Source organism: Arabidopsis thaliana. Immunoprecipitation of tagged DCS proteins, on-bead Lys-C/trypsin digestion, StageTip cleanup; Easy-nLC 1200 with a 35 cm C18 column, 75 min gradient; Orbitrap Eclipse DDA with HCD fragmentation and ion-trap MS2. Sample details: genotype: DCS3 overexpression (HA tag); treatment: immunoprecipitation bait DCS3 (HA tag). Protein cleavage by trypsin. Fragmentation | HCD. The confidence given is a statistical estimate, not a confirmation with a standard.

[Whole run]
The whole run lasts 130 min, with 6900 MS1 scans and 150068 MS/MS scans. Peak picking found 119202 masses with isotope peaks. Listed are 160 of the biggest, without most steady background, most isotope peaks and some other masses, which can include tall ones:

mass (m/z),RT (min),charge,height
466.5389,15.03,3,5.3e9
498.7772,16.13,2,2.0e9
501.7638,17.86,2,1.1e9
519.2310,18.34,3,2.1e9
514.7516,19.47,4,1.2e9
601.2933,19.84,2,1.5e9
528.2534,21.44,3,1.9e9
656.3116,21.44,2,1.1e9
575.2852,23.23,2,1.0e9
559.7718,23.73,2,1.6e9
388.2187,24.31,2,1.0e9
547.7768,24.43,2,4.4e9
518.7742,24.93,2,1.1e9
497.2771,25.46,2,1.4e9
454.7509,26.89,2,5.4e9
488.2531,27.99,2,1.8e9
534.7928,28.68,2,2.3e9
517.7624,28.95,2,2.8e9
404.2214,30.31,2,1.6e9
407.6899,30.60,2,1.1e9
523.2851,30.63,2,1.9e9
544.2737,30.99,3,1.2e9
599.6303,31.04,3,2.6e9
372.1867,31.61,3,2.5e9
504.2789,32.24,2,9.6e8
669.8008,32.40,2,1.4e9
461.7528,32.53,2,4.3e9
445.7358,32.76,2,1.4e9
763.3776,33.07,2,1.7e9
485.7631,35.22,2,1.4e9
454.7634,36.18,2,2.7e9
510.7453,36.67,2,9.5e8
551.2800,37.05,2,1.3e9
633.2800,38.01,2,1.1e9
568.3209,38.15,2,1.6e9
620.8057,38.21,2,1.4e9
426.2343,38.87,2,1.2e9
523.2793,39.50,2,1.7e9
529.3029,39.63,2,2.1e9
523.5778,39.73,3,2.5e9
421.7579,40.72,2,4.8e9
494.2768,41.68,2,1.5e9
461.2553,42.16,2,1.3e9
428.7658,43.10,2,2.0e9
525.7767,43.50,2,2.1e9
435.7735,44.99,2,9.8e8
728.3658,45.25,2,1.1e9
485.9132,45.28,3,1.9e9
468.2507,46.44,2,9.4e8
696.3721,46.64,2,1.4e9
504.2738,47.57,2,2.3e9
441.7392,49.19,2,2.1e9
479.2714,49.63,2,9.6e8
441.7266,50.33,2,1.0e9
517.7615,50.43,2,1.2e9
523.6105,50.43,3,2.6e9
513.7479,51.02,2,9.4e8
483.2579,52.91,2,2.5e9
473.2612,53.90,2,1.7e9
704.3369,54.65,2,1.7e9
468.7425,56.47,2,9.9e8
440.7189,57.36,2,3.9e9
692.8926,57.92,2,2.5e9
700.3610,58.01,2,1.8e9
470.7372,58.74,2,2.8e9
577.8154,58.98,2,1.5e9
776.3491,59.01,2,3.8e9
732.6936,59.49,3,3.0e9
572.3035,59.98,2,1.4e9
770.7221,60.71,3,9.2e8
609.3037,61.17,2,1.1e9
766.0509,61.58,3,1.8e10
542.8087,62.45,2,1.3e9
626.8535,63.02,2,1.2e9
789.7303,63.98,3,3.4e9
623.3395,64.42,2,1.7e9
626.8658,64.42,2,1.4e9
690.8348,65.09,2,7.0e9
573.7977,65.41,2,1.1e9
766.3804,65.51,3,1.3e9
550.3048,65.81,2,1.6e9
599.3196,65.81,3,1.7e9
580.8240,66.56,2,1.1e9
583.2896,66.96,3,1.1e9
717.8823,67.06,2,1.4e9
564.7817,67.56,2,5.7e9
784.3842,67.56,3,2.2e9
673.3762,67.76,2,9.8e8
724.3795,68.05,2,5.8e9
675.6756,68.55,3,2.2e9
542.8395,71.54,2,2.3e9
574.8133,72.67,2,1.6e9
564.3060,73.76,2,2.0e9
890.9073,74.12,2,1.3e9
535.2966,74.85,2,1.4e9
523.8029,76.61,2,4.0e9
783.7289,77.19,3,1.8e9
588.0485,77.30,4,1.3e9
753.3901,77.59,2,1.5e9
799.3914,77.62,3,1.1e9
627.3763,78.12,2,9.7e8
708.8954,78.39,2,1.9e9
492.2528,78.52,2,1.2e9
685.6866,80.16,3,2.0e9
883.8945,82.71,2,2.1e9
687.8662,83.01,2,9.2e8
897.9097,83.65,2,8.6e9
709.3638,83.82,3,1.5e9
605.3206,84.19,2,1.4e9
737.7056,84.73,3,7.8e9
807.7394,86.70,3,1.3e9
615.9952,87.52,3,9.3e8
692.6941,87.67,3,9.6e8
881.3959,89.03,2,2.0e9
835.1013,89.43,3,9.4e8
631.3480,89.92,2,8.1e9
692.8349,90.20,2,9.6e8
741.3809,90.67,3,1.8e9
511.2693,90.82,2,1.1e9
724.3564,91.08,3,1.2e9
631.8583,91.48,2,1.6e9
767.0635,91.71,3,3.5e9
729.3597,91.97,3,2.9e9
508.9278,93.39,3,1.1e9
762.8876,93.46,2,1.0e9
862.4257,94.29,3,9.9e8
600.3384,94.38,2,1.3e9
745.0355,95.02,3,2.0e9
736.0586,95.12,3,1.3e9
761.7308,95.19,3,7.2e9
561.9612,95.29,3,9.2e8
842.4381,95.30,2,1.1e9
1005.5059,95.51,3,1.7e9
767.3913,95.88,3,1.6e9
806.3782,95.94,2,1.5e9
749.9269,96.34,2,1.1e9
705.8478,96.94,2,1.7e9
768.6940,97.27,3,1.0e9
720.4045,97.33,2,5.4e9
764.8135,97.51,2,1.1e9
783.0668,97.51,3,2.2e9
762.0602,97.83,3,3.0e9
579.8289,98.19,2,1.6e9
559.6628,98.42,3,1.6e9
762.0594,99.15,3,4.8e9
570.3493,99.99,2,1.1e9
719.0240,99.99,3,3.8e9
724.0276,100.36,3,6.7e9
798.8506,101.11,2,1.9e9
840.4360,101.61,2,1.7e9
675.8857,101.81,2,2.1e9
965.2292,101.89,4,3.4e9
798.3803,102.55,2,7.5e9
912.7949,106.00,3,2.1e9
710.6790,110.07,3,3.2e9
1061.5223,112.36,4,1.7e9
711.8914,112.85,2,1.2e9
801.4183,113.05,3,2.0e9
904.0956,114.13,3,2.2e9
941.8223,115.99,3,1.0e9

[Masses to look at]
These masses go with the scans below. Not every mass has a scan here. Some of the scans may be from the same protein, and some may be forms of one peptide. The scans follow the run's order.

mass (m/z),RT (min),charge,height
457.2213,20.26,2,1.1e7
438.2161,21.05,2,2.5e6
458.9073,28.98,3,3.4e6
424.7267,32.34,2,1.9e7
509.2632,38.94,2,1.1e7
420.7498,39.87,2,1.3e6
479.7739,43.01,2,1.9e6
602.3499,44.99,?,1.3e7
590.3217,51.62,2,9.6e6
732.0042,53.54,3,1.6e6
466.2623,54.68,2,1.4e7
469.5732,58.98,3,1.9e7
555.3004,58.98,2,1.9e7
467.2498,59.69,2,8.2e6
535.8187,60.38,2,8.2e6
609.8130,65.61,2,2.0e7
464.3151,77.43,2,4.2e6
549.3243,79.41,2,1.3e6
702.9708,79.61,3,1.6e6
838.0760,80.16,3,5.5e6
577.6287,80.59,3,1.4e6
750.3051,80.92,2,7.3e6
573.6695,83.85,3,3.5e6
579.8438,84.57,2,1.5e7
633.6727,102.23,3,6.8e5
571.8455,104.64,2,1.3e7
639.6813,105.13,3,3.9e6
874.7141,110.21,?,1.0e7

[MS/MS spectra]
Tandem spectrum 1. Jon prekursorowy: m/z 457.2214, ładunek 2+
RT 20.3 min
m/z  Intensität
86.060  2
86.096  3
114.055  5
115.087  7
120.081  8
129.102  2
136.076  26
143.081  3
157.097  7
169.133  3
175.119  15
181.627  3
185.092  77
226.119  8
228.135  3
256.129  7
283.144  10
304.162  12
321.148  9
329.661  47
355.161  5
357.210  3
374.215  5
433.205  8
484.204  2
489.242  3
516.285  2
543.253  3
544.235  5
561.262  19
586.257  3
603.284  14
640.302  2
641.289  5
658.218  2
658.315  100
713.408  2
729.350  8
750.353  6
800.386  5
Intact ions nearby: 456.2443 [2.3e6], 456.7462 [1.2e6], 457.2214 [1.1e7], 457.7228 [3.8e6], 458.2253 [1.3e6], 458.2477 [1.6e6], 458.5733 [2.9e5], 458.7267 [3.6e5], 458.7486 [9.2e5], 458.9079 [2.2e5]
Annotation:
175.119  y(1)
304.162  y(2)
433.205  y(3)
561.262  y(4)
658.315  y(5)
329.661  y(5)²⁺
729.350  y(6)
800.386  y(7)
114.055  b(1)
185.092  b(2)
256.129  b(3)
543.253  y(4)-H2O
544.235  y(4)-NH3
640.302  y(5)-H2O
641.289  y(5)-NH3
321.148  y(5)-NH3²⁺
86.060  a(1)
157.097  a(2)
228.135  a(3)
115.087  AA-CO internal
143.081  AA internal
226.119  PQ internal
355.161  PQE internal
484.204  PQEE internal
Candidate peptides:
1. (+42.01)-AAAPQEER (confidence 99%)

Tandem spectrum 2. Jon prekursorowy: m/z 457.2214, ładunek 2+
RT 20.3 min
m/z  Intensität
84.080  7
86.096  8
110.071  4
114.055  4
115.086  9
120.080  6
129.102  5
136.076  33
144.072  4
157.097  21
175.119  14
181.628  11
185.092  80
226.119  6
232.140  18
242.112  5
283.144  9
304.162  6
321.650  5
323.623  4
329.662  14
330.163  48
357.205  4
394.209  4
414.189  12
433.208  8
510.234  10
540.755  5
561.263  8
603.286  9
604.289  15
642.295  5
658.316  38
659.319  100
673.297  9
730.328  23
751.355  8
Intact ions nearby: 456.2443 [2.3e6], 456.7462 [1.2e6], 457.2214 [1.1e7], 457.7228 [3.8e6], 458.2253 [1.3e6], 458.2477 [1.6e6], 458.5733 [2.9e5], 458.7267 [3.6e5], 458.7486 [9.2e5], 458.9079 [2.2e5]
Same precursor as scan 1 and at about the same time. Shared peaks include that scan's b(1), b(2), y(1), y(2), y(3), y(4), y(5) and y(5)²⁺.
Annotation:
175.119  y(1)
304.162  y(2)
433.208  y(3)
561.263  y(4)
658.316  y(5)
329.662  y(5)²⁺
114.055  b(1)
185.092  b(2)
157.097  a(2)
Candidate peptides:
1. (+42.01)-AAAPQEER (confidence 99%)

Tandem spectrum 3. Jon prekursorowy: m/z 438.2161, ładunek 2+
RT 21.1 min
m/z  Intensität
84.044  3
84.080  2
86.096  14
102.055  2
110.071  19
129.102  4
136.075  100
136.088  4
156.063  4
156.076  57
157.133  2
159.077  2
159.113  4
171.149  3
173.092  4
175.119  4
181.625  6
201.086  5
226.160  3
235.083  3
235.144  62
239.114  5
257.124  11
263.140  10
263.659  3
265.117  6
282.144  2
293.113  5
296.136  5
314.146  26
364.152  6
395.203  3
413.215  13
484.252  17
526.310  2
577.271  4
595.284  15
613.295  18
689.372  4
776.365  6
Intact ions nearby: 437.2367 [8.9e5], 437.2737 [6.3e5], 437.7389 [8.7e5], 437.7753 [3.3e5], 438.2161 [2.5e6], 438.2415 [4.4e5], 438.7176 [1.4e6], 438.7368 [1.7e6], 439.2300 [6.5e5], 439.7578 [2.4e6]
Annotation:
156.076  y(1)
257.124  y(2)
314.146  y(3)
413.215  y(4)
484.252  y(5)
613.295  y(6)
776.365  y(7)
263.140  b(2)
239.114  y(2)-H2O
296.136  y(3)-H2O
395.203  y(4)-H2O
595.284  y(6)-H2O
235.144  a(2)
159.077  GT internal
173.092  EA-CO internal
201.086  EA internal
265.117  YE-CO internal
293.113  YE internal
364.152  YEA internal
84.044  imm. E-H2O
102.055  imm. E
110.071  imm. H
136.075  imm. Y
Candidate peptides:
1. VYEAVGTH (confidence 99%)

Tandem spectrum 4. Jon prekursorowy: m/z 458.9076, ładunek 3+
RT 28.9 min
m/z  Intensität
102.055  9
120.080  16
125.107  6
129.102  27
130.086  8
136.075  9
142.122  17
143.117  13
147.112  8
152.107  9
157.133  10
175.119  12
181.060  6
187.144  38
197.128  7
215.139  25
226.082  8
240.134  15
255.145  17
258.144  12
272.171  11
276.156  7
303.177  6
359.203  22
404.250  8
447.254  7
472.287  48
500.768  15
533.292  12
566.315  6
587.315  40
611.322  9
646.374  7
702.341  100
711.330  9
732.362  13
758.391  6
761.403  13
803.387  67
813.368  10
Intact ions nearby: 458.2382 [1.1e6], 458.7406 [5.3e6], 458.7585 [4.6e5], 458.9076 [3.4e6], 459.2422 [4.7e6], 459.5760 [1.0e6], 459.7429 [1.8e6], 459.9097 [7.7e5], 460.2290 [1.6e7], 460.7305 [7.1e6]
Annotation:
147.112  y(1)
276.156  y(2)
404.250  y(3)
533.292  y(4)
646.374  y(5)
761.403  y(6)
566.315  y(9)²⁺
129.102  y(1)-H2O
130.086  y(1)-NH3
258.144  y(2)-H2O
500.768  y(8)-H2O²⁺
226.082  b(2)-H2O
711.330  b(6)-H2O
102.055  a(1)
Candidate peptides:
1. ENIEKDIEKEK (confidence 99%)

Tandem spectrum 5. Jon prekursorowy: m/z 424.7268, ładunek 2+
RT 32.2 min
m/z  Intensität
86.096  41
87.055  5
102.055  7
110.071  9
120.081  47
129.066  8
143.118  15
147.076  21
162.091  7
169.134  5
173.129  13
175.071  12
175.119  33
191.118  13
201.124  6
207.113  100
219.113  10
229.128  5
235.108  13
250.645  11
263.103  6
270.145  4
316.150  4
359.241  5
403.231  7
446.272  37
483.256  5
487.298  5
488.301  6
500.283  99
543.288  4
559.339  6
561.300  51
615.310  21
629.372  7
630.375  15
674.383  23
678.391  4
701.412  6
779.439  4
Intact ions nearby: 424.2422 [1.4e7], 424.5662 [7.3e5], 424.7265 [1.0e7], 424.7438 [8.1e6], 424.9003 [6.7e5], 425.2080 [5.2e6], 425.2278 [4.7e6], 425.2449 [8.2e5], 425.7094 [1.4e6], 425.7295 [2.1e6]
Annotation:
175.119  y(1)
359.241  y(3)
446.272  y(4)
561.300  y(5)
674.383  y(6)
175.071  b(2)
229.128  y(2)-NH3
543.288  y(5)-H2O
270.145  b(3)-H2O
147.076  a(2)
316.150  SLD internal
86.096  imm. L/I
Candidate peptides:
1. SSLDSLAR (confidence 90%)

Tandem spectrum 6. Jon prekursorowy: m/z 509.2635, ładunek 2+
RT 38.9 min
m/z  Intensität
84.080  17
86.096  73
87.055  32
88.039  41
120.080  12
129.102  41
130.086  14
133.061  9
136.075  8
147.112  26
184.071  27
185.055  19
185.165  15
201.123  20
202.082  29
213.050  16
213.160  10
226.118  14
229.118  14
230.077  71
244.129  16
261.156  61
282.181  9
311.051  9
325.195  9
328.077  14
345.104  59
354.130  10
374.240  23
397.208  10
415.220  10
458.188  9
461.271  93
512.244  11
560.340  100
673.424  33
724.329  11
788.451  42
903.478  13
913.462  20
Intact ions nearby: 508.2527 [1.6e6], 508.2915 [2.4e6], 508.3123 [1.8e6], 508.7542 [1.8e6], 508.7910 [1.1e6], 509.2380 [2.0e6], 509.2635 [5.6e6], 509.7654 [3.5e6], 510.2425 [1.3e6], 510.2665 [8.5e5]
Annotation:
147.112  y(1)
261.156  y(2)
374.240  y(3)
461.271  y(4)
560.340  y(5)
673.424  y(6)
788.451  y(7)
903.478  y(8)
230.077  b(2)
345.104  b(3)
458.188  b(4)
129.102  y(1)-H2O
130.086  y(1)-NH3
244.129  y(2)-NH3
213.050  b(2)-NH3
328.077  b(3)-NH3
87.055  a(1)
202.082  a(2)
185.165  IV-CO internal
201.123  SL internal
213.160  IV internal
229.118  DI internal
415.220  DIVS internal
84.080  imm. K-NH3
86.096  imm. L/I
88.039  imm. D
Candidate peptides:
1. NDDIVSLNK (confidence 99%)

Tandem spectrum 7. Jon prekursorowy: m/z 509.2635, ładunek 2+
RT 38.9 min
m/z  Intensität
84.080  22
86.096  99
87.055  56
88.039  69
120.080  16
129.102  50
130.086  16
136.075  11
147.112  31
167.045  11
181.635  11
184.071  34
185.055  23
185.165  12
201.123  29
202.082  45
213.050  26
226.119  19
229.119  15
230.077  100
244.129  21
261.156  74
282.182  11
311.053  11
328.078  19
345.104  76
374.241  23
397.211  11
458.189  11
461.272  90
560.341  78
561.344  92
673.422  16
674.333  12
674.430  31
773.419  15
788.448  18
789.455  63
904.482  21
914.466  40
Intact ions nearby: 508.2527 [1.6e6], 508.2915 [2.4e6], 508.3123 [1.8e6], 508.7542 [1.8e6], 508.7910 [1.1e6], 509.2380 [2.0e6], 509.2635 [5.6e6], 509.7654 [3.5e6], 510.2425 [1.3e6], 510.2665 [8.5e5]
The same precursor as scan 6 and at about the same time. The peaks in common include scan 6's b(4), y(1), y(2), y(3), y(4), y(5), y(6) and y(7).
Annotation:
147.112  y(1)
261.156  y(2)
374.241  y(3)
461.272  y(4)
560.341  y(5)
673.422  y(6)
788.448  y(7)
230.077  b(2)
345.104  b(3)
458.189  b(4)
129.102  y(1)-H2O
130.086  y(1)-NH3
244.129  y(2)-NH3
213.050  b(2)-NH3
328.078  b(3)-NH3
87.055  a(1)
202.082  a(2)
201.123  SL internal
229.119  DI internal
84.080  imm. K-NH3
86.096  imm. L/I
88.039  imm. D
Candidate peptides:
1. NDDIVSLNK (confidence 99%)

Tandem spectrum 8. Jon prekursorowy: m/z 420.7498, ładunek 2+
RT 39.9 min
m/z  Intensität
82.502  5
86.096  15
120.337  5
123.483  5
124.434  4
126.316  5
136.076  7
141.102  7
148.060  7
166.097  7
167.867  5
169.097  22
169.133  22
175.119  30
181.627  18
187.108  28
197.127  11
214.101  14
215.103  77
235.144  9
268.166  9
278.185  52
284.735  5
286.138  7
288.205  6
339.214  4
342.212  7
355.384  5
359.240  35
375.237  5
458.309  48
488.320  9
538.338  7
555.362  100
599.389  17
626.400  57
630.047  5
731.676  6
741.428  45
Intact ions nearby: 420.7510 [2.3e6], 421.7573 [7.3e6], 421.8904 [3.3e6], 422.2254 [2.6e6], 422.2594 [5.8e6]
Annotation:
175.119  y(1)
288.205  y(2)
359.240  y(3)
458.309  y(4)
555.362  y(5)
278.185  y(5)²⁺
626.400  y(6)
741.428  y(7)
215.103  b(2)
286.138  b(3)
342.212  y(3)-NH3
538.338  y(5)-NH3
187.108  a(2)
141.102  AP-CO internal
169.097  AP internal
169.133  PV-CO internal
197.127  PV internal
268.166  APV internal
86.096  imm. L/I
Candidate peptides:
1. VDAPVAIR (confidence 99%)

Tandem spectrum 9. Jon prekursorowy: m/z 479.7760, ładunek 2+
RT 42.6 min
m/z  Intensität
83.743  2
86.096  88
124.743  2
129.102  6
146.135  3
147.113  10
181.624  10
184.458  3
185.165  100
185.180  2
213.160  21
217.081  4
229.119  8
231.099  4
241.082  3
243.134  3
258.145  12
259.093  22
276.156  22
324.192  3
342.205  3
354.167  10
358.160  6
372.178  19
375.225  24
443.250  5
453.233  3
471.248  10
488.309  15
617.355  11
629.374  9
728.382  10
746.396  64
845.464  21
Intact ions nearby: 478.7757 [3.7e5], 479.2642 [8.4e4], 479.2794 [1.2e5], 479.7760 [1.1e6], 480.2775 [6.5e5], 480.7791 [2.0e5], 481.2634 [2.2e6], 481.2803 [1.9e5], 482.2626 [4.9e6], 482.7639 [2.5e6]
Annotation:
147.113  y(1)
276.156  y(2)
375.225  y(3)
488.309  y(4)
617.355  y(5)
746.396  y(6)
845.464  y(7)
213.160  b(2)
342.205  b(3)
471.248  b(4)
129.102  y(1)-H2O
258.145  y(2)-H2O
728.382  y(6)-H2O
324.192  b(3)-H2O
453.233  b(4)-H2O
185.165  a(2)
443.250  a(4)
229.119  VE internal
231.099  EE-CO internal
241.082  EE-H2O internal
243.134  EI internal
259.093  EE internal
354.167  EEI-H2O internal
358.160  VEE internal
372.178  EEI internal
86.096  imm. L/I
Candidate peptides:
1. LVEEIVEK (confidence 95%)

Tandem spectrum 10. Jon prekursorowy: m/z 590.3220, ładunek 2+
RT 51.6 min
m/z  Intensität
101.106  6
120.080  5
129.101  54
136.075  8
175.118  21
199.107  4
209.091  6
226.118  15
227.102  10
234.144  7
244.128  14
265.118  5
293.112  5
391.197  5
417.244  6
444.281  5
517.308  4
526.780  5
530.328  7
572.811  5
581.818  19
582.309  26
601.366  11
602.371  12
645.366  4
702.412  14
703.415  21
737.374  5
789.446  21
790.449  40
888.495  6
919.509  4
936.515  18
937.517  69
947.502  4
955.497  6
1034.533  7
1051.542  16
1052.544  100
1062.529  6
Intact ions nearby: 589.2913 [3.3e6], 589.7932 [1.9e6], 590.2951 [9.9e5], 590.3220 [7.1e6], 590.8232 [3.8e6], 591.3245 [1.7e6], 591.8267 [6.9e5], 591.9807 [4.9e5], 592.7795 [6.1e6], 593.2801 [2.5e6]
Annotation:
175.118  y(1)
417.244  y(3)
530.328  y(4)
601.366  y(5)
702.412  y(6)
789.446  y(7)
936.515  y(8)
1051.542  y(9)
244.128  b(2)
391.197  b(3)
226.118  b(2)-H2O
227.102  b(2)-NH3
101.106  a(1)
120.080  imm. F
Candidate peptides:
1. KDFSTAILER (confidence 99%)

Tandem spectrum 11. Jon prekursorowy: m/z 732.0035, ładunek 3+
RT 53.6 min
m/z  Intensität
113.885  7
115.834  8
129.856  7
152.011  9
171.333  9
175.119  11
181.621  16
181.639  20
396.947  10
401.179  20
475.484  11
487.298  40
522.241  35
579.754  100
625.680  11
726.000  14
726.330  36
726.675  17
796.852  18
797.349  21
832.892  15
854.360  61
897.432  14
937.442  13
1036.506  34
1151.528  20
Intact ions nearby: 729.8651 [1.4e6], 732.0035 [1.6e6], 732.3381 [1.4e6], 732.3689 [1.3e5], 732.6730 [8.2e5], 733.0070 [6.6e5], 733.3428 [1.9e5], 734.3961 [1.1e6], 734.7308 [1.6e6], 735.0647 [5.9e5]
Annotation:
175.119  y(1)
487.298  y(5)
937.442  y(9)
1036.506  y(10)
1151.528  y(11)
832.892  y(15)²⁺
897.432  y(16)²⁺
401.179  b(3)
522.241  b(8)²⁺
579.754  b(9)²⁺
796.852  b(13)²⁺
854.360  b(14)²⁺
797.349  b(6)-H2O
726.000  parent-H2O³⁺
726.330  parent-NH3³⁺
Candidate peptides:
1. REDEERLDDVGYDDVGGVR (confidence 90%)

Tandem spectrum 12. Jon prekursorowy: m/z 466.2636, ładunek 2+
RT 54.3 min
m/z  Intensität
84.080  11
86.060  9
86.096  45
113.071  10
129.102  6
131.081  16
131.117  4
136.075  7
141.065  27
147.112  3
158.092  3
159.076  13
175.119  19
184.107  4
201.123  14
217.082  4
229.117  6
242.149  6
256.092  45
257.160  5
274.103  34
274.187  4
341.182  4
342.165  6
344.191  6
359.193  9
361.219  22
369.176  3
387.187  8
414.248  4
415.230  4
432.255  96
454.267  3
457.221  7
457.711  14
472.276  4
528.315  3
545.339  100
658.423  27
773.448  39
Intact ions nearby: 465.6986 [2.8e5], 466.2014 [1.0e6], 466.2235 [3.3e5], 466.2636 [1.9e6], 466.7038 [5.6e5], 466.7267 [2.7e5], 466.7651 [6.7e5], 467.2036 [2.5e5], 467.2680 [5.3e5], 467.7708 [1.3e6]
Annotation:
175.119  y(1)
274.187  y(2)
361.219  y(3)
432.255  y(4)
545.339  y(5)
658.423  y(6)
773.448  y(7)
159.076  b(2)
274.103  b(3)
387.187  b(4)
158.092  y(1)-NH3
257.160  y(2)-NH3
344.191  y(3)-NH3
414.248  y(4)-H2O
415.230  y(4)-NH3
528.315  y(5)-NH3
141.065  b(2)-H2O
256.092  b(3)-H2O
369.176  b(4)-H2O
131.081  a(2)
359.193  a(4)
201.123  DL-CO internal
217.082  TD internal
229.117  DL internal
86.096  imm. L/I
Candidate peptides:
1. GTDLLASVR (confidence 99%)

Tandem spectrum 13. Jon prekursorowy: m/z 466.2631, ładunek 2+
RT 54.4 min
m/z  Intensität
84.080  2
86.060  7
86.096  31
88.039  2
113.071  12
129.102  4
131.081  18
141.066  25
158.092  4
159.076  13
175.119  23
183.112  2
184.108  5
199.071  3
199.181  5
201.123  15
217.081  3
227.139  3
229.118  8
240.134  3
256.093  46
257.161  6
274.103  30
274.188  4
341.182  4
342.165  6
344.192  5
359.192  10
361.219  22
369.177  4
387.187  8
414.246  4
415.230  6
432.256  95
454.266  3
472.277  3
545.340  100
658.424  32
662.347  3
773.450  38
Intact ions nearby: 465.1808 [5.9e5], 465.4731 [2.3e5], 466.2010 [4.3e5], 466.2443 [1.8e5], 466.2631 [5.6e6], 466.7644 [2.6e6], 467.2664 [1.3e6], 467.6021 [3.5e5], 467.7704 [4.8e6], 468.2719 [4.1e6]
Same precursor as scan 12 and at about the same time. Recurring here: scan 12's b(4), y(1), y(2), y(3), y(4), y(5), y(6) and y(7).
Annotation:
175.119  y(1)
274.188  y(2)
361.219  y(3)
432.256  y(4)
545.340  y(5)
658.424  y(6)
773.450  y(7)
159.076  b(2)
274.103  b(3)
387.187  b(4)
158.092  y(1)-NH3
257.161  y(2)-NH3
344.192  y(3)-NH3
414.246  y(4)-H2O
415.230  y(4)-NH3
141.066  b(2)-H2O
256.093  b(3)-H2O
369.177  b(4)-H2O
131.081  a(2)
359.192  a(4)
199.071  TD-H2O internal
201.123  DL-CO internal
217.081  TD internal
229.118  DL internal
86.096  imm. L/I
88.039  imm. D
Candidate peptides:
1. GTDLLASVR (confidence 99%)

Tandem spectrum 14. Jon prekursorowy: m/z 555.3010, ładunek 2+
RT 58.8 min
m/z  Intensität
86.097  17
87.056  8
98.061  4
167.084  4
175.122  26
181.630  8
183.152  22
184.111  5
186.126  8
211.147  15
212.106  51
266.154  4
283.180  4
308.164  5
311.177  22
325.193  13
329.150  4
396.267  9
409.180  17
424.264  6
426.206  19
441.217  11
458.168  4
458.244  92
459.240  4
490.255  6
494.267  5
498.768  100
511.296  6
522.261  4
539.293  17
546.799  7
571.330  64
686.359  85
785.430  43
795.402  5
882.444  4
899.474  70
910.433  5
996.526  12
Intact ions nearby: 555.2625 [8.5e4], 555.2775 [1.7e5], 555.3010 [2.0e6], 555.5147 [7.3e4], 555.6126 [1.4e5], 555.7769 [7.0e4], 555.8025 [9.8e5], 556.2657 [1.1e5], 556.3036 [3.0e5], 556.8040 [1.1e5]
Annotation:
175.122  y(1)
458.244  y(4)
571.330  y(5)
686.359  y(6)
785.430  y(7)
899.474  y(8)
996.526  y(9)
498.768  y(9)²⁺
211.147  b(2)
325.193  b(3)
424.264  b(4)
539.293  b(5)
441.217  y(4)-NH3
882.444  y(8)-NH3
490.255  y(9)-NH3²⁺
308.164  b(3)-NH3
522.261  b(5)-NH3
183.152  a(2)
396.267  a(4)
511.296  a(5)
546.799  parent-NH3²⁺
184.111  PN-CO internal
212.106  PN internal
311.177  PNV internal
329.150  NVD internal
426.206  PNVD internal
86.097  imm. L/I
87.056  imm. N
Candidate peptides:
1. LPNVDIPADR (confidence 99%)

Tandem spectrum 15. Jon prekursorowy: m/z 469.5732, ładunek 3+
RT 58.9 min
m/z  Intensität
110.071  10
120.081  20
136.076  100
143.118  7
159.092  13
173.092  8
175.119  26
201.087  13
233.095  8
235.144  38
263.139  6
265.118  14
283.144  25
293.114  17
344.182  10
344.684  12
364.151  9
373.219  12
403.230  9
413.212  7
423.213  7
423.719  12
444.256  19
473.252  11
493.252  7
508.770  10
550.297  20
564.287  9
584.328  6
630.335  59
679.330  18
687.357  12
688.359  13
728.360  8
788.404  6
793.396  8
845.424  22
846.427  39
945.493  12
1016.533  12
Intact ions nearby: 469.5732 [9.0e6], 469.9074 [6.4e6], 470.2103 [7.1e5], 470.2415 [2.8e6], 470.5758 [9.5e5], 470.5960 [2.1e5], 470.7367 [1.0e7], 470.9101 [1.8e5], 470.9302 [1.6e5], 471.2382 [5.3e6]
Compared with scan 3, the neutral mass is about 531.28 Da heavier. Recurring here: scan 3's b(2). Moved by the same mass: that scan's y(1) to 687.357 (y(5) here), y(2) to 788.404 (y(6) here), y(3) to 845.424 (y(7) here).
Annotation:
175.119  y(1)
403.230  y(3)
550.297  y(4)
687.357  y(5)
344.182  y(5)²⁺
788.404  y(6)
845.424  y(7)
423.213  y(7)²⁺
263.139  b(2)
235.144  a(2)
173.092  EA-CO internal
201.087  EA internal
265.118  YE-CO internal
293.114  YE internal
364.151  YEA internal
110.071  imm. H
120.081  imm. F
136.076  imm. Y
Candidate peptides:
1. VYEAVGTHFLDR (confidence 99%)

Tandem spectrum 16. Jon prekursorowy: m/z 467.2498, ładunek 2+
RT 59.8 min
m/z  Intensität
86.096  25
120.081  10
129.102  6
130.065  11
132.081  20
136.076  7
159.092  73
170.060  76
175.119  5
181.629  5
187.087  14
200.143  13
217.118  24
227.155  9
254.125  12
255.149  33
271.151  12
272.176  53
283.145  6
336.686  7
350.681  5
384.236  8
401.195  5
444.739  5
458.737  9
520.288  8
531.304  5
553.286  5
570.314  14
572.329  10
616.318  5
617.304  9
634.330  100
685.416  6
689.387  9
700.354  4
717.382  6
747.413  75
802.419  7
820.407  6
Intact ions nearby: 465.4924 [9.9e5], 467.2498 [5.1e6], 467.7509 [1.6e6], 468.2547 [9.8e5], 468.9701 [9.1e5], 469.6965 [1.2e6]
Annotation:
217.118  y(2)
520.288  y(4)
634.330  y(5)
747.413  y(6)
570.314  b(4)
717.382  b(5)
616.318  y(5)-H2O
617.304  y(5)-NH3
553.286  b(4)-NH3
700.354  b(5)-NH3
350.681  b(5)-NH3²⁺
272.176  a(2)
689.387  a(5)
458.737  parent-NH3²⁺
271.151  NR internal
384.236  INR internal
531.304  INRF internal
86.096  imm. L/I
120.081  imm. F
159.092  imm. W
Candidate peptides:
1. WINRFPT (confidence 99%)

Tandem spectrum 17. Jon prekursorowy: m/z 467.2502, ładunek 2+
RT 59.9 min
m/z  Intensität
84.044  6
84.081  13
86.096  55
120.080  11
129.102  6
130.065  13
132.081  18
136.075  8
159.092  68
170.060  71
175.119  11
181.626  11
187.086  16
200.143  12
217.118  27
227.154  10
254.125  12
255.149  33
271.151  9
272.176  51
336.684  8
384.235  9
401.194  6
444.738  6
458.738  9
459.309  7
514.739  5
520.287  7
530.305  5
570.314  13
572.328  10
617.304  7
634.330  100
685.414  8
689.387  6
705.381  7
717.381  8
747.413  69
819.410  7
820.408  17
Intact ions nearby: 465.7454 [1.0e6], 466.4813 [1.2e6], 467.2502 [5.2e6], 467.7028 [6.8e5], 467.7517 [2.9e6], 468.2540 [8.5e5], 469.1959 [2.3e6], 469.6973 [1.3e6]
The same precursor as scan 16 and at about the same time. Recurring here: that scan's b(4), b(5), y(2), y(4), y(5) and y(6).
Annotation:
217.118  y(2)
520.287  y(4)
634.330  y(5)
747.413  y(6)
570.314  b(4)
717.381  b(5)
617.304  y(5)-NH3
272.176  a(2)
689.387  a(5)
458.738  parent-NH3²⁺
271.151  NR internal
384.235  INR internal
86.096  imm. L/I
120.080  imm. F
159.092  imm. W
Candidate peptides:
1. WINRFPT (confidence 99%)

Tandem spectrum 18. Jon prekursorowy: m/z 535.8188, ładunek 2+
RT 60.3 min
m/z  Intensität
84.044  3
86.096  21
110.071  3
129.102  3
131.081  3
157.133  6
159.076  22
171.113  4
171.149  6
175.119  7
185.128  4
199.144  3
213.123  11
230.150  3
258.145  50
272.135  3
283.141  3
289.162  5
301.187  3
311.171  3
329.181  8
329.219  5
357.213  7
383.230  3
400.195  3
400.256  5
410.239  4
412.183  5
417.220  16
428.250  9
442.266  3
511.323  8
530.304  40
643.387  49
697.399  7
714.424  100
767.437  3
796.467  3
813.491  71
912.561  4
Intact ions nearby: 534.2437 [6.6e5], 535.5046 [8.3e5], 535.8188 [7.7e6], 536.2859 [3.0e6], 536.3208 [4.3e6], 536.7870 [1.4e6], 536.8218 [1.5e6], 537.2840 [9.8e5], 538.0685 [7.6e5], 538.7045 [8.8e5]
Annotation:
175.119  y(1)
289.162  y(2)
417.220  y(3)
530.304  y(4)
643.387  y(5)
714.424  y(6)
813.491  y(7)
912.561  y(8)
159.076  b(2)
258.145  b(3)
357.213  b(4)
428.250  b(5)
272.135  y(2)-NH3
400.195  y(3)-NH3
697.399  y(6)-NH3
796.467  y(7)-NH3
410.239  b(5)-H2O
131.081  a(2)
230.150  a(3)
329.219  a(4)
400.256  a(5)
157.133  AI-CO internal
171.113  VA internal
171.149  VV-CO internal
185.128  AI internal
199.144  VV internal
84.044  imm. Q-NH3
86.096  imm. L/I
Candidate peptides:
1. TGVVAILQNR (confidence 99%)

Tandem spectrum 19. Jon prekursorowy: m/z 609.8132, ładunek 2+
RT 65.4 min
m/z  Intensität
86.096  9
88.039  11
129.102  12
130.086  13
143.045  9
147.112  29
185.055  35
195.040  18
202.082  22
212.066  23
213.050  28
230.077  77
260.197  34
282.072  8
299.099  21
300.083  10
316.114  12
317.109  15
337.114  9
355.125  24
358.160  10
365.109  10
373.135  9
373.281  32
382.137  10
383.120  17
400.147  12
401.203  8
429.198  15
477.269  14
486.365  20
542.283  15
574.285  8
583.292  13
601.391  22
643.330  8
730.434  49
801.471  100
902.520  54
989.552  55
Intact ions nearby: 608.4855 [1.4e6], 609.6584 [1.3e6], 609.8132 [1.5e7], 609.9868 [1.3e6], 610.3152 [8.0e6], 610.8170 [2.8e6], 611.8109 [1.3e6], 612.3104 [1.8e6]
Annotation:
147.112  y(1)
260.197  y(2)
373.281  y(3)
486.365  y(4)
601.391  y(5)
730.434  y(6)
801.471  y(7)
902.520  y(8)
989.552  y(9)
230.077  b(2)
317.109  b(3)
129.102  y(1)-H2O
130.086  y(1)-NH3
212.066  b(2)-H2O
213.050  b(2)-NH3
299.099  b(3)-H2O
300.083  b(3)-NH3
400.147  b(4)-H2O
88.039  a(1)
202.082  a(2)
316.114  AED internal
358.160  EDI internal
429.198  AEDI internal
86.096  imm. L/I
Candidate peptides:
1. DNSTAEDILLK (confidence 99%)

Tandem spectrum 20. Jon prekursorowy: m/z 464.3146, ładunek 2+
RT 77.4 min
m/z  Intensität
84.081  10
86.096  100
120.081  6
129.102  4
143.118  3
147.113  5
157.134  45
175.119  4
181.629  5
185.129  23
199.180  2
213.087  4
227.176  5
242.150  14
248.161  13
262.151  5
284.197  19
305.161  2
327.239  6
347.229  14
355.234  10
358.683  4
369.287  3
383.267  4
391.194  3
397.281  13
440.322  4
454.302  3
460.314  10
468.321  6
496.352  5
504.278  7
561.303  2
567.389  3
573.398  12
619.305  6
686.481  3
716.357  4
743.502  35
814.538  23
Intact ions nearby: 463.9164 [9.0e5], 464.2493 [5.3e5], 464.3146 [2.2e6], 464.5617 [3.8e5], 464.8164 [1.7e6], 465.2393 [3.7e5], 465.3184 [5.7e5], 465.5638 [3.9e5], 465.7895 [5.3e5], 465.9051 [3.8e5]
Annotation:
147.113  y(1)
248.161  y(2)
347.229  y(3)
460.314  y(4)
573.398  y(5)
686.481  y(6)
743.502  y(7)
814.538  y(8)
185.129  b(2)
242.150  b(3)
355.234  b(4)
468.321  b(5)
129.102  y(1)-H2O
157.134  a(2)
327.239  a(4)
440.322  a(5)
199.180  LL-CO internal
227.176  LL internal
284.197  GLL internal
397.281  GLLL internal
84.081  imm. K-NH3
86.096  imm. L/I
Candidate peptides:
1. LAGLLLVTK (confidence 99%)
Probably mixed in: KVEFGLPDLESR (3+), giving y(1) 175.119, y(2) 262.151, y(3) 391.194, b(4) 504.278, b(5) 561.303, y(5) 619.305, y(6) 716.357

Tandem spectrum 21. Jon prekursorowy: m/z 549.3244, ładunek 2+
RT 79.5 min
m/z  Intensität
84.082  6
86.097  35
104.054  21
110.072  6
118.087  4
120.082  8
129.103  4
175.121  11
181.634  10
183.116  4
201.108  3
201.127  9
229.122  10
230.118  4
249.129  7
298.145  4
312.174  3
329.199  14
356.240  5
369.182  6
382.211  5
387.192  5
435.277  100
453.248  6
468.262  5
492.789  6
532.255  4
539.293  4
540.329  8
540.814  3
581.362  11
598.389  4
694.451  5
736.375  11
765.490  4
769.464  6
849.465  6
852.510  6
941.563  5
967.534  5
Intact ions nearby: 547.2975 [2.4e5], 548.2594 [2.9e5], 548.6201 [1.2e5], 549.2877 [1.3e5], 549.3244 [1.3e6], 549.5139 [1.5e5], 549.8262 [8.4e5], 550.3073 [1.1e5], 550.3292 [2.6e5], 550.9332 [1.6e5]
Annotation:
175.121  y(1)
329.199  y(3)
598.389  y(5)
356.240  y(6)²⁺
435.277  y(8)²⁺
492.789  y(9)²⁺
229.122  b(2)
387.192  b(4)
769.464  b(7)
312.174  y(3)-NH3
581.362  y(5)-NH3
694.451  y(6)-NH3
765.490  y(7)-NH3
852.510  y(8)-NH3
967.534  y(9)-NH3
298.145  b(3)-H2O
369.182  b(4)-H2O
201.127  a(2)
540.329  parent-H2O²⁺
540.814  parent-NH3²⁺
86.097  imm. L/I
Candidate peptides:
1. IDSALLRPGR (confidence 45%)
2. LDSALLRPGR (confidence 45%)
Mass alone cannot separate the I and L versions.

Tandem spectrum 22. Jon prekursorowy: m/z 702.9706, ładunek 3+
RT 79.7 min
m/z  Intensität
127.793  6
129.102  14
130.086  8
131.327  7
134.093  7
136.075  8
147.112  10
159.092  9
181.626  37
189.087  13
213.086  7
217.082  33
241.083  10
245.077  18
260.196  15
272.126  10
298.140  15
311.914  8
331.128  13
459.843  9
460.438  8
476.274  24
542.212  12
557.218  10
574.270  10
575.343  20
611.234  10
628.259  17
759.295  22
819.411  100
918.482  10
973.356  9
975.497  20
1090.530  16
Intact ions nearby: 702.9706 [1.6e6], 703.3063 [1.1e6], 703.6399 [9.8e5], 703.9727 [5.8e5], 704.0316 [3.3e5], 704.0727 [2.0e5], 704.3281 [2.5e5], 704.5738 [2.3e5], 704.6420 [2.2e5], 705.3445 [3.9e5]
Annotation:
147.112  y(1)
260.196  y(2)
476.274  y(4)
575.343  y(5)
819.411  y(7)
918.482  y(8)
975.497  y(9)
1090.530  y(10)
217.082  b(2)
331.128  b(3)
557.218  b(5)
628.259  b(6)
759.295  b(7)
129.102  y(1)-H2O
130.086  y(1)-NH3
611.234  b(6)-NH3
189.087  a(2)
245.077  ED internal
272.126  DGV internal
298.140  PEA internal
Candidate peptides:
1. SENPEAMEEDGVDEVSEIK (confidence 99%)

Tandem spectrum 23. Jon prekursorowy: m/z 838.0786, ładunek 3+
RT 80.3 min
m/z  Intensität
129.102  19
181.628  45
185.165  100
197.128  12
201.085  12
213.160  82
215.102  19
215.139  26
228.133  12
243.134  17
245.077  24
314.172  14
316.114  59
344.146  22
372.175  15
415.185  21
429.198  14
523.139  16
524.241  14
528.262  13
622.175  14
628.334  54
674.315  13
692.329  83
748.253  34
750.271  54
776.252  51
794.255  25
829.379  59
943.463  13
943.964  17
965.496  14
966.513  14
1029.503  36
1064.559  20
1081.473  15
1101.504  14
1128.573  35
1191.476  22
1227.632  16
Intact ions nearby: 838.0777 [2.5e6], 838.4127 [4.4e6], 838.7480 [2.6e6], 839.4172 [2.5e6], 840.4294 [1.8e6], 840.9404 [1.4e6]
Annotation:
692.329  y(6)
1029.503  y(9)
1128.573  y(10)
1227.632  y(11)
213.160  b(2)
129.102  y(1)-H2O
674.315  y(6)-H2O
185.165  a(2)
314.172  VVD internal
316.114  DEA internal
344.146  VDE internal
415.185  VDEA internal
429.198  DEAI internal
Candidate peptides:
1. LVVDEAINDDNSVVSLHPSTMEK (confidence 70%)
2. LVVDEAINDDNSVVSLHPATM(+15.99)EK (confidence 20%)
The fragments do not clearly separate these candidates.

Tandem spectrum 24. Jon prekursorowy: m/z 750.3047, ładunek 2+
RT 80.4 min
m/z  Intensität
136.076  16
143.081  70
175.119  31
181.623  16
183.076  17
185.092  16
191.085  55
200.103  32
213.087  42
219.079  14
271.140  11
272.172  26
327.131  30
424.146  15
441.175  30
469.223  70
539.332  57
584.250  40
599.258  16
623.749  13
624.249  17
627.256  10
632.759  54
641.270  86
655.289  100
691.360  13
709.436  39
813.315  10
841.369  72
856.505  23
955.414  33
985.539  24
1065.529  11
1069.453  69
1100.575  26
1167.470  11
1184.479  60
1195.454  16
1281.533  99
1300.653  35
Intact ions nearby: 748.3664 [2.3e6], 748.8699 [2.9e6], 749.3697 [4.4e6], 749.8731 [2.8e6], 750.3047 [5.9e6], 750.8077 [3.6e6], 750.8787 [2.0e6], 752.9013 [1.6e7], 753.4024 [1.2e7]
Annotation:
175.119  y(1)
469.223  y(3)
584.250  y(4)
655.289  y(5)
841.369  y(6)
955.414  y(7)
1069.453  y(8)
1184.479  y(9)
1281.533  y(10)
641.270  y(10)²⁺
219.079  b(2)
632.759  y(10)-NH3²⁺
191.085  a(2)
185.092  PD-CO internal
213.087  PD internal
327.131  PDN internal
441.175  PDNN internal
627.256  PDNNW internal
136.076  imm. Y
Candidate peptides:
1. SMPDNNWADYMR (confidence 99%)

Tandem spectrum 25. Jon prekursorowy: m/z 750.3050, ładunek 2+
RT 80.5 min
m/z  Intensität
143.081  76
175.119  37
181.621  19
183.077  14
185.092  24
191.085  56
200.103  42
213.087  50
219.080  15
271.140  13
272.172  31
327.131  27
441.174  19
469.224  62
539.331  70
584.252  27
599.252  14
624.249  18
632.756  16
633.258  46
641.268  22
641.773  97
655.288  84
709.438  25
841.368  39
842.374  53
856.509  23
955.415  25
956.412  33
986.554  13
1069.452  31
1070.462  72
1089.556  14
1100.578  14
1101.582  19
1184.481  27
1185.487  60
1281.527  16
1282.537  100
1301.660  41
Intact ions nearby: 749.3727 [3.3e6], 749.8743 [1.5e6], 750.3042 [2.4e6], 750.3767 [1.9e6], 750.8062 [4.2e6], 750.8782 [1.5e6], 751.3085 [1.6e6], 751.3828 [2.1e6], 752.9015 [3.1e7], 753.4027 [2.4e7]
The same precursor as scan 24 and at about the same time. Shared peaks include that scan's y(4), y(5), y(6), y(7), y(8), y(9), y(10) and y(10)²⁺.
Annotation:
175.119  y(1)
469.224  y(3)
584.252  y(4)
655.288  y(5)
841.368  y(6)
955.415  y(7)
1069.452  y(8)
1184.481  y(9)
1281.527  y(10)
641.268  y(10)²⁺
219.080  b(2)
632.756  y(10)-NH3²⁺
191.085  a(2)
327.131  PDN internal
441.174  PDNN internal
Candidate peptides:
1. SMPDNNWADYMR (confidence 99%)

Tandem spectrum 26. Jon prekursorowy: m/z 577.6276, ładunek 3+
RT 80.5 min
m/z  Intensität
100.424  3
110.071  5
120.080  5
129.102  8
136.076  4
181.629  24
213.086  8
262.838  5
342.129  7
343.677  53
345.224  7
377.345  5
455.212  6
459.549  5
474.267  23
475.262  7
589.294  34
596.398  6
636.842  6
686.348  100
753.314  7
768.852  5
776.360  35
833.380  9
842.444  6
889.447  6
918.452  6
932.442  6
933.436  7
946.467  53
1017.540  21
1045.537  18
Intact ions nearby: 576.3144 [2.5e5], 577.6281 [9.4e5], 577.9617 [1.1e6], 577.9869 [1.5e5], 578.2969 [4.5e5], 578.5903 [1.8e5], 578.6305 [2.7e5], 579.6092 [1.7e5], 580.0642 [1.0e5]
Annotation:
345.224  y(3)
474.267  y(4)
589.294  y(5)
686.348  y(6)
343.677  y(6)²⁺
842.444  y(8)
776.360  b(6)
889.447  b(7)
946.467  b(8)
1045.537  b(9)
1017.540  a(9)
213.086  PD internal
342.129  PDE internal
455.212  PDEI internal
120.080  imm. F
Candidate peptides:
1. FDREIDIGVPDEIGR (confidence 99%)

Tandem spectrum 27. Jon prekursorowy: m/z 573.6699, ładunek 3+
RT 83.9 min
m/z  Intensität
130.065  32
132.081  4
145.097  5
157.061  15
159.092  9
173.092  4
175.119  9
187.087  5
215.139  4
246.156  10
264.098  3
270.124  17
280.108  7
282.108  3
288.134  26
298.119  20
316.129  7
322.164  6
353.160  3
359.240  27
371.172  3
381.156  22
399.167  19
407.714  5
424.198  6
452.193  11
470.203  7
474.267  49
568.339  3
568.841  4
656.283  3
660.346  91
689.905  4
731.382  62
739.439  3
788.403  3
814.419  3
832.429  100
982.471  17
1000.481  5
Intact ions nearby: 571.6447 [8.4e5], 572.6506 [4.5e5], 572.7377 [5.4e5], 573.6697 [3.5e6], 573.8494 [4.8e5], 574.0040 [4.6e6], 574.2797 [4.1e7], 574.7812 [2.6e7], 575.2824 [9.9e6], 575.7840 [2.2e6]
Annotation:
568.339  y(9)²⁺
215.139  a(2)
568.841  y(9)²⁺ isotope
Candidate peptides:
1. ELVELPLRHPQLFK (confidence 45%)
2. anything else (confidence 55%)
Probably mixed in: EWTAWDIAR (2+), giving y(1) 175.119, y(2) 246.156, b(2) 316.129, y(3) 359.240, y(4) 474.267, y(5) 660.346, y(6) 731.382, y(7) 832.429

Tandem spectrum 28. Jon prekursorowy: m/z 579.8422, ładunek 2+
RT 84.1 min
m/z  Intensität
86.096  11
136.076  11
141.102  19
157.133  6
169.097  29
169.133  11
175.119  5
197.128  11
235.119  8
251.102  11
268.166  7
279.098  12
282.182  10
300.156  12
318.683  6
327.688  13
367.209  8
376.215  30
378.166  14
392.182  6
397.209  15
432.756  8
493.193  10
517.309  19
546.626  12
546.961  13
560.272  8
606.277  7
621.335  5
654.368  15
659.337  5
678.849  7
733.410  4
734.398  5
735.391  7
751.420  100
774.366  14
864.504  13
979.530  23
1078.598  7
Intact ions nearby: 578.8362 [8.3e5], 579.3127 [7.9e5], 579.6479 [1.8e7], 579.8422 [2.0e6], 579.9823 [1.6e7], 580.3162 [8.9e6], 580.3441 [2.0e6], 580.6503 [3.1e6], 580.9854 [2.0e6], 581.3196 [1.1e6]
Annotation:
86.096  imm. L/I
Candidate peptides:
1. IPLILEVM(+15.99)SK (confidence 60%)
2. anything else (confidence 40%)
Probably mixed in: VPALDYVDIPHTQIR (3+), giving y(1) 175.119, b(2) 197.128, b(3) 268.166, y(4) 517.309, y(5) 654.368, b(6) 659.337, y(6) 751.420, y(7) 864.504, y(8) 979.530, y(9) 1078.598

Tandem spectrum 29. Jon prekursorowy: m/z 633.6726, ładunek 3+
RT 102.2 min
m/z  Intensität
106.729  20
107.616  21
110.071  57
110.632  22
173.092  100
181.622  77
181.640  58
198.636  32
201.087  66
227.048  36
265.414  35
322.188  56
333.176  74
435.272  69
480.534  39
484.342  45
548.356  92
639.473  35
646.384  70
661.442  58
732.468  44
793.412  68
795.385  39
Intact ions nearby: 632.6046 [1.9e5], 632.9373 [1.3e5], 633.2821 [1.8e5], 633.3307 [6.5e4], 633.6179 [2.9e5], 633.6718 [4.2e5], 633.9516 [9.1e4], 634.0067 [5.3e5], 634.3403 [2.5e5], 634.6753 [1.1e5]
Annotation:
333.176  y(3)
646.384  y(6)
793.412  y(7)
322.188  b(3)
435.272  b(4)
548.356  b(5)
661.442  b(6)
732.468  b(7)
173.092  AE-CO internal
201.087  AE internal
110.071  imm. H
Candidate peptides:
1. LHALILAENMM(+15.99)SILGEK (confidence 90%)
2. LHALILAENM(+15.99)MSILGEK (confidence 10%)
The fragments leave the site open.

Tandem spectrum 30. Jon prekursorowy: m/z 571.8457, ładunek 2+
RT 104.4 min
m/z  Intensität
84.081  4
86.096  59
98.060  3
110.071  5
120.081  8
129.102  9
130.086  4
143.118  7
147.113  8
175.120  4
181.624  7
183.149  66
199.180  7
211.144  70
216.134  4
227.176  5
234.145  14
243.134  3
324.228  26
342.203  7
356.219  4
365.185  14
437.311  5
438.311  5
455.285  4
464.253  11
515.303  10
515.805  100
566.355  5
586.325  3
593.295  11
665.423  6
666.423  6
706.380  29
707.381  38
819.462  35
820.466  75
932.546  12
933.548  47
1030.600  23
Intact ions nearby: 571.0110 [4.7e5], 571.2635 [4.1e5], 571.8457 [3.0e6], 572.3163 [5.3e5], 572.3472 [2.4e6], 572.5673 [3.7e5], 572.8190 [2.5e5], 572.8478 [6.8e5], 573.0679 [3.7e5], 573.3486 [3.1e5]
Annotation:
147.113  y(1)
234.145  y(2)
365.185  y(3)
464.253  y(4)
593.295  y(5)
706.380  y(6)
819.462  y(7)
932.546  y(8)
515.303  y(9)²⁺
211.144  b(2)
324.228  b(3)
437.311  b(4)
129.102  y(1)-H2O
130.086  y(1)-NH3
216.134  y(2)-H2O
183.149  a(2)
199.180  LI-CO internal
227.176  LI internal
243.134  LE internal
342.203  LEV internal
356.219  ILE internal
455.285  ILEV internal
566.355  PLILE internal
665.423  PLILEV internal
84.081  imm. K-NH3
86.096  imm. L/I
Candidate peptides:
1. IPLILEVMSK (confidence 99%)

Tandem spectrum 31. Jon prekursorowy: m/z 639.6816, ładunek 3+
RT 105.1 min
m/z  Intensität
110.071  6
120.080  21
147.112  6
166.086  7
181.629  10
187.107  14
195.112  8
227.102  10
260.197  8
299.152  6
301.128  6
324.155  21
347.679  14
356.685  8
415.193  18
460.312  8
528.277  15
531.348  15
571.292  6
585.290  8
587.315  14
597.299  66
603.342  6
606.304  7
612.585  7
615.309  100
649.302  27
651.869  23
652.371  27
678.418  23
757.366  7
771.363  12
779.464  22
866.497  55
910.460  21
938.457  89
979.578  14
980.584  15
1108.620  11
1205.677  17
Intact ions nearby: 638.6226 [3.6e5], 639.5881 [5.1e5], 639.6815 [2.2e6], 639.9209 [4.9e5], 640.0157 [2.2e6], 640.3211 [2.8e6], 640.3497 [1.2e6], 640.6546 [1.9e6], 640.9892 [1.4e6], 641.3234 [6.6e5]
Annotation:
147.112  y(1)
260.197  y(2)
460.312  y(4)
531.348  y(5)
678.418  y(6)
779.464  y(7)
866.497  y(8)
979.578  y(9)
1108.620  y(10)
1205.677  y(11)
603.342  y(11)²⁺
651.869  y(12)²⁺
415.193  b(3)
528.277  b(4)
615.309  b(5)
356.685  b(6)²⁺
938.457  b(8)
597.299  b(5)-H2O
299.152  b(5)-H2O²⁺
347.679  b(6)-H2O²⁺
587.315  a(5)
910.460  a(8)
195.112  PP internal
227.102  PE internal
324.155  PPE internal
120.080  imm. F
652.371  y(12)²⁺ isotope
980.584  y(9) isotope
Candidate peptides:
1. REEISPPEISTFASLLK (confidence 99%)

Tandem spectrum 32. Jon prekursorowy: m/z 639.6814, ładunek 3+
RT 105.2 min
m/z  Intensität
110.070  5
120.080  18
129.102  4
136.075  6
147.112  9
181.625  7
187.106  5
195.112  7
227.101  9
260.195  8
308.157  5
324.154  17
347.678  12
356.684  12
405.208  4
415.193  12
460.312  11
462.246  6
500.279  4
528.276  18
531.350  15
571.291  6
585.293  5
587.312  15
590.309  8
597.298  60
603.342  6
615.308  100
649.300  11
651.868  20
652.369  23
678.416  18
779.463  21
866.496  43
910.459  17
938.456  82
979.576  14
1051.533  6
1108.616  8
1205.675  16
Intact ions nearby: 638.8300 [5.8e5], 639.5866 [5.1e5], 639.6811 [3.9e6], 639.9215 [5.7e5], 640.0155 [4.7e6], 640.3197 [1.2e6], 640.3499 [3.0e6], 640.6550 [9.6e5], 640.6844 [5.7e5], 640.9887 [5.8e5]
The same precursor as scan 31 and at about the same time. Recurring here: scan 31's y(6), y(7), y(8), y(9), y(10), y(11), y(11)²⁺ and y(12)²⁺.
Annotation:
147.112  y(1)
260.195  y(2)
460.312  y(4)
531.350  y(5)
678.416  y(6)
779.463  y(7)
866.496  y(8)
979.576  y(9)
1108.616  y(10)
1205.675  y(11)
603.342  y(11)²⁺
651.868  y(12)²⁺
415.193  b(3)
528.276  b(4)
615.308  b(5)
308.157  b(5)²⁺
356.684  b(6)²⁺
405.208  b(7)²⁺
938.456  b(8)
1051.533  b(9)
129.102  y(1)-H2O
597.298  b(5)-H2O
347.678  b(6)-H2O²⁺
500.279  a(4)
587.312  a(5)
910.459  a(8)
195.112  PP internal
227.101  PE internal
324.154  PPE internal
120.080  imm. F
652.369  y(12)²⁺ isotope
Candidate peptides:
1. REEISPPEISTFASLLK (confidence 99%)

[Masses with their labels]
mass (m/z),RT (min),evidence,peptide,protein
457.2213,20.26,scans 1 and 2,(+42.01)-AAAPQEER,Neurochondrin family protein (A0A654FUU3)
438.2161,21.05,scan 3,VYEAVGTH,Neurochondrin family protein (A0A654FUU3)
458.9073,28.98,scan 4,ENIEKDIEKEK,CDC48A
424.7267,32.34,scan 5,SSLDSLAR,Neurochondrin family protein (A0A654FUU3)
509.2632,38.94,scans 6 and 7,NDDIVSLNK,Neurochondrin family protein (A0A654FUU3)
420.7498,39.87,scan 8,VDAPVAIR,TOR
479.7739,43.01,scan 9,LVEEIVEK,TOR (or a close relative)
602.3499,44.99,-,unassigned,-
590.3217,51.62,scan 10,KDFSTAILER,CDC48A (or a close relative)
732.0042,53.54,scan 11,REDEERLDDVGYDDVGGVR,CDC48A
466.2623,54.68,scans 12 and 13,GTDLLASVR,Neurochondrin family protein (A0A654FUU3)
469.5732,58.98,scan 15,VYEAVGTHFLDR,Neurochondrin family protein (A0A654FUU3)
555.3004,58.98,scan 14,LPNVDIPADR,Neurochondrin family protein (A0A654FUU3)
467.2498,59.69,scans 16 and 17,WINRFPT,Neurochondrin family protein (A0A654FUU3)
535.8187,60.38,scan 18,TGVVAILQNR,Neurochondrin family protein (A0A654FUU3)
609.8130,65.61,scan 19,DNSTAEDILLK,Neurochondrin family protein (A0A654FUU3)
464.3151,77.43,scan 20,LAGLLLVTK,Neurochondrin family protein (A0A654FUU3)
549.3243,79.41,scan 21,IDSALLRPGR (I or L uncertain),CDC48A (or a close relative)
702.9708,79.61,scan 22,SENPEAMEEDGVDEVSEIK,CDC48A
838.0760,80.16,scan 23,LVVDEAINDDNSVVSLHPSTMEK (uncertain),-
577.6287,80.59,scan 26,FDREIDIGVPDEIGR,CDC48A (or a close relative)
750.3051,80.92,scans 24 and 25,SMPDNNWADYMR,Neurochondrin family protein (A0A654FUU3)
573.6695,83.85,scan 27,ELVELPLRHPQLFK (only a guess),"CDC48A (or a close relative), if the peptide is right"
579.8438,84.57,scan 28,IPLILEVM(+15.99)SK (uncertain),"Neurochondrin family protein (A0A654FUU3), if the peptide is right"
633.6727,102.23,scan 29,LHALILAENMM(+15.99)SILGEK (site uncertain),Neurochondrin family protein (A0A654FUU3)
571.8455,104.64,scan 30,IPLILEVMSK,Neurochondrin family protein (A0A654FUU3)
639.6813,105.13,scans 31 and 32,REEISPPEISTFASLLK,Neurochondrin family protein (A0A654FUU3)
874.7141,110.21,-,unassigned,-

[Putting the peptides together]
- Scans 1, 2, 3, 5, 6, 7, 12, 13, 14, 15, 16, 17, 18, 19, 20, 24, 25, 29, 30, 31 and 32: 15 peptides of Neurochondrin family protein (At4g32050, A0A654FUU3). These scans cover residues 2-9, 29-37, 41-61, 106-115, 237-258, 265-281, 289-298, 328-338, 401-409, 512-528, 567-574 and 604-610 of its 618 residues. Scan 28 may belong here too.
- Scans 4, 10, 11, 21, 22 and 26: 6 peptides of Cell division control protein 48 homolog A (CDC48A, P54609). These scans cover residues 14-23, 195-213, 366-380, 633-642, 705-715 and 718-736 of its 809 residues. 3 of the peptides could also come from a close relative. Scan 27 may belong here too.
- Scans 8 and 9: 2 peptides of Serine/threonine-protein kinase TOR (TOR, Q9FR53). These scans cover residues 570-577 and 1052-1059 of its 2481 residues. 1 of the peptides could also come from a close relative.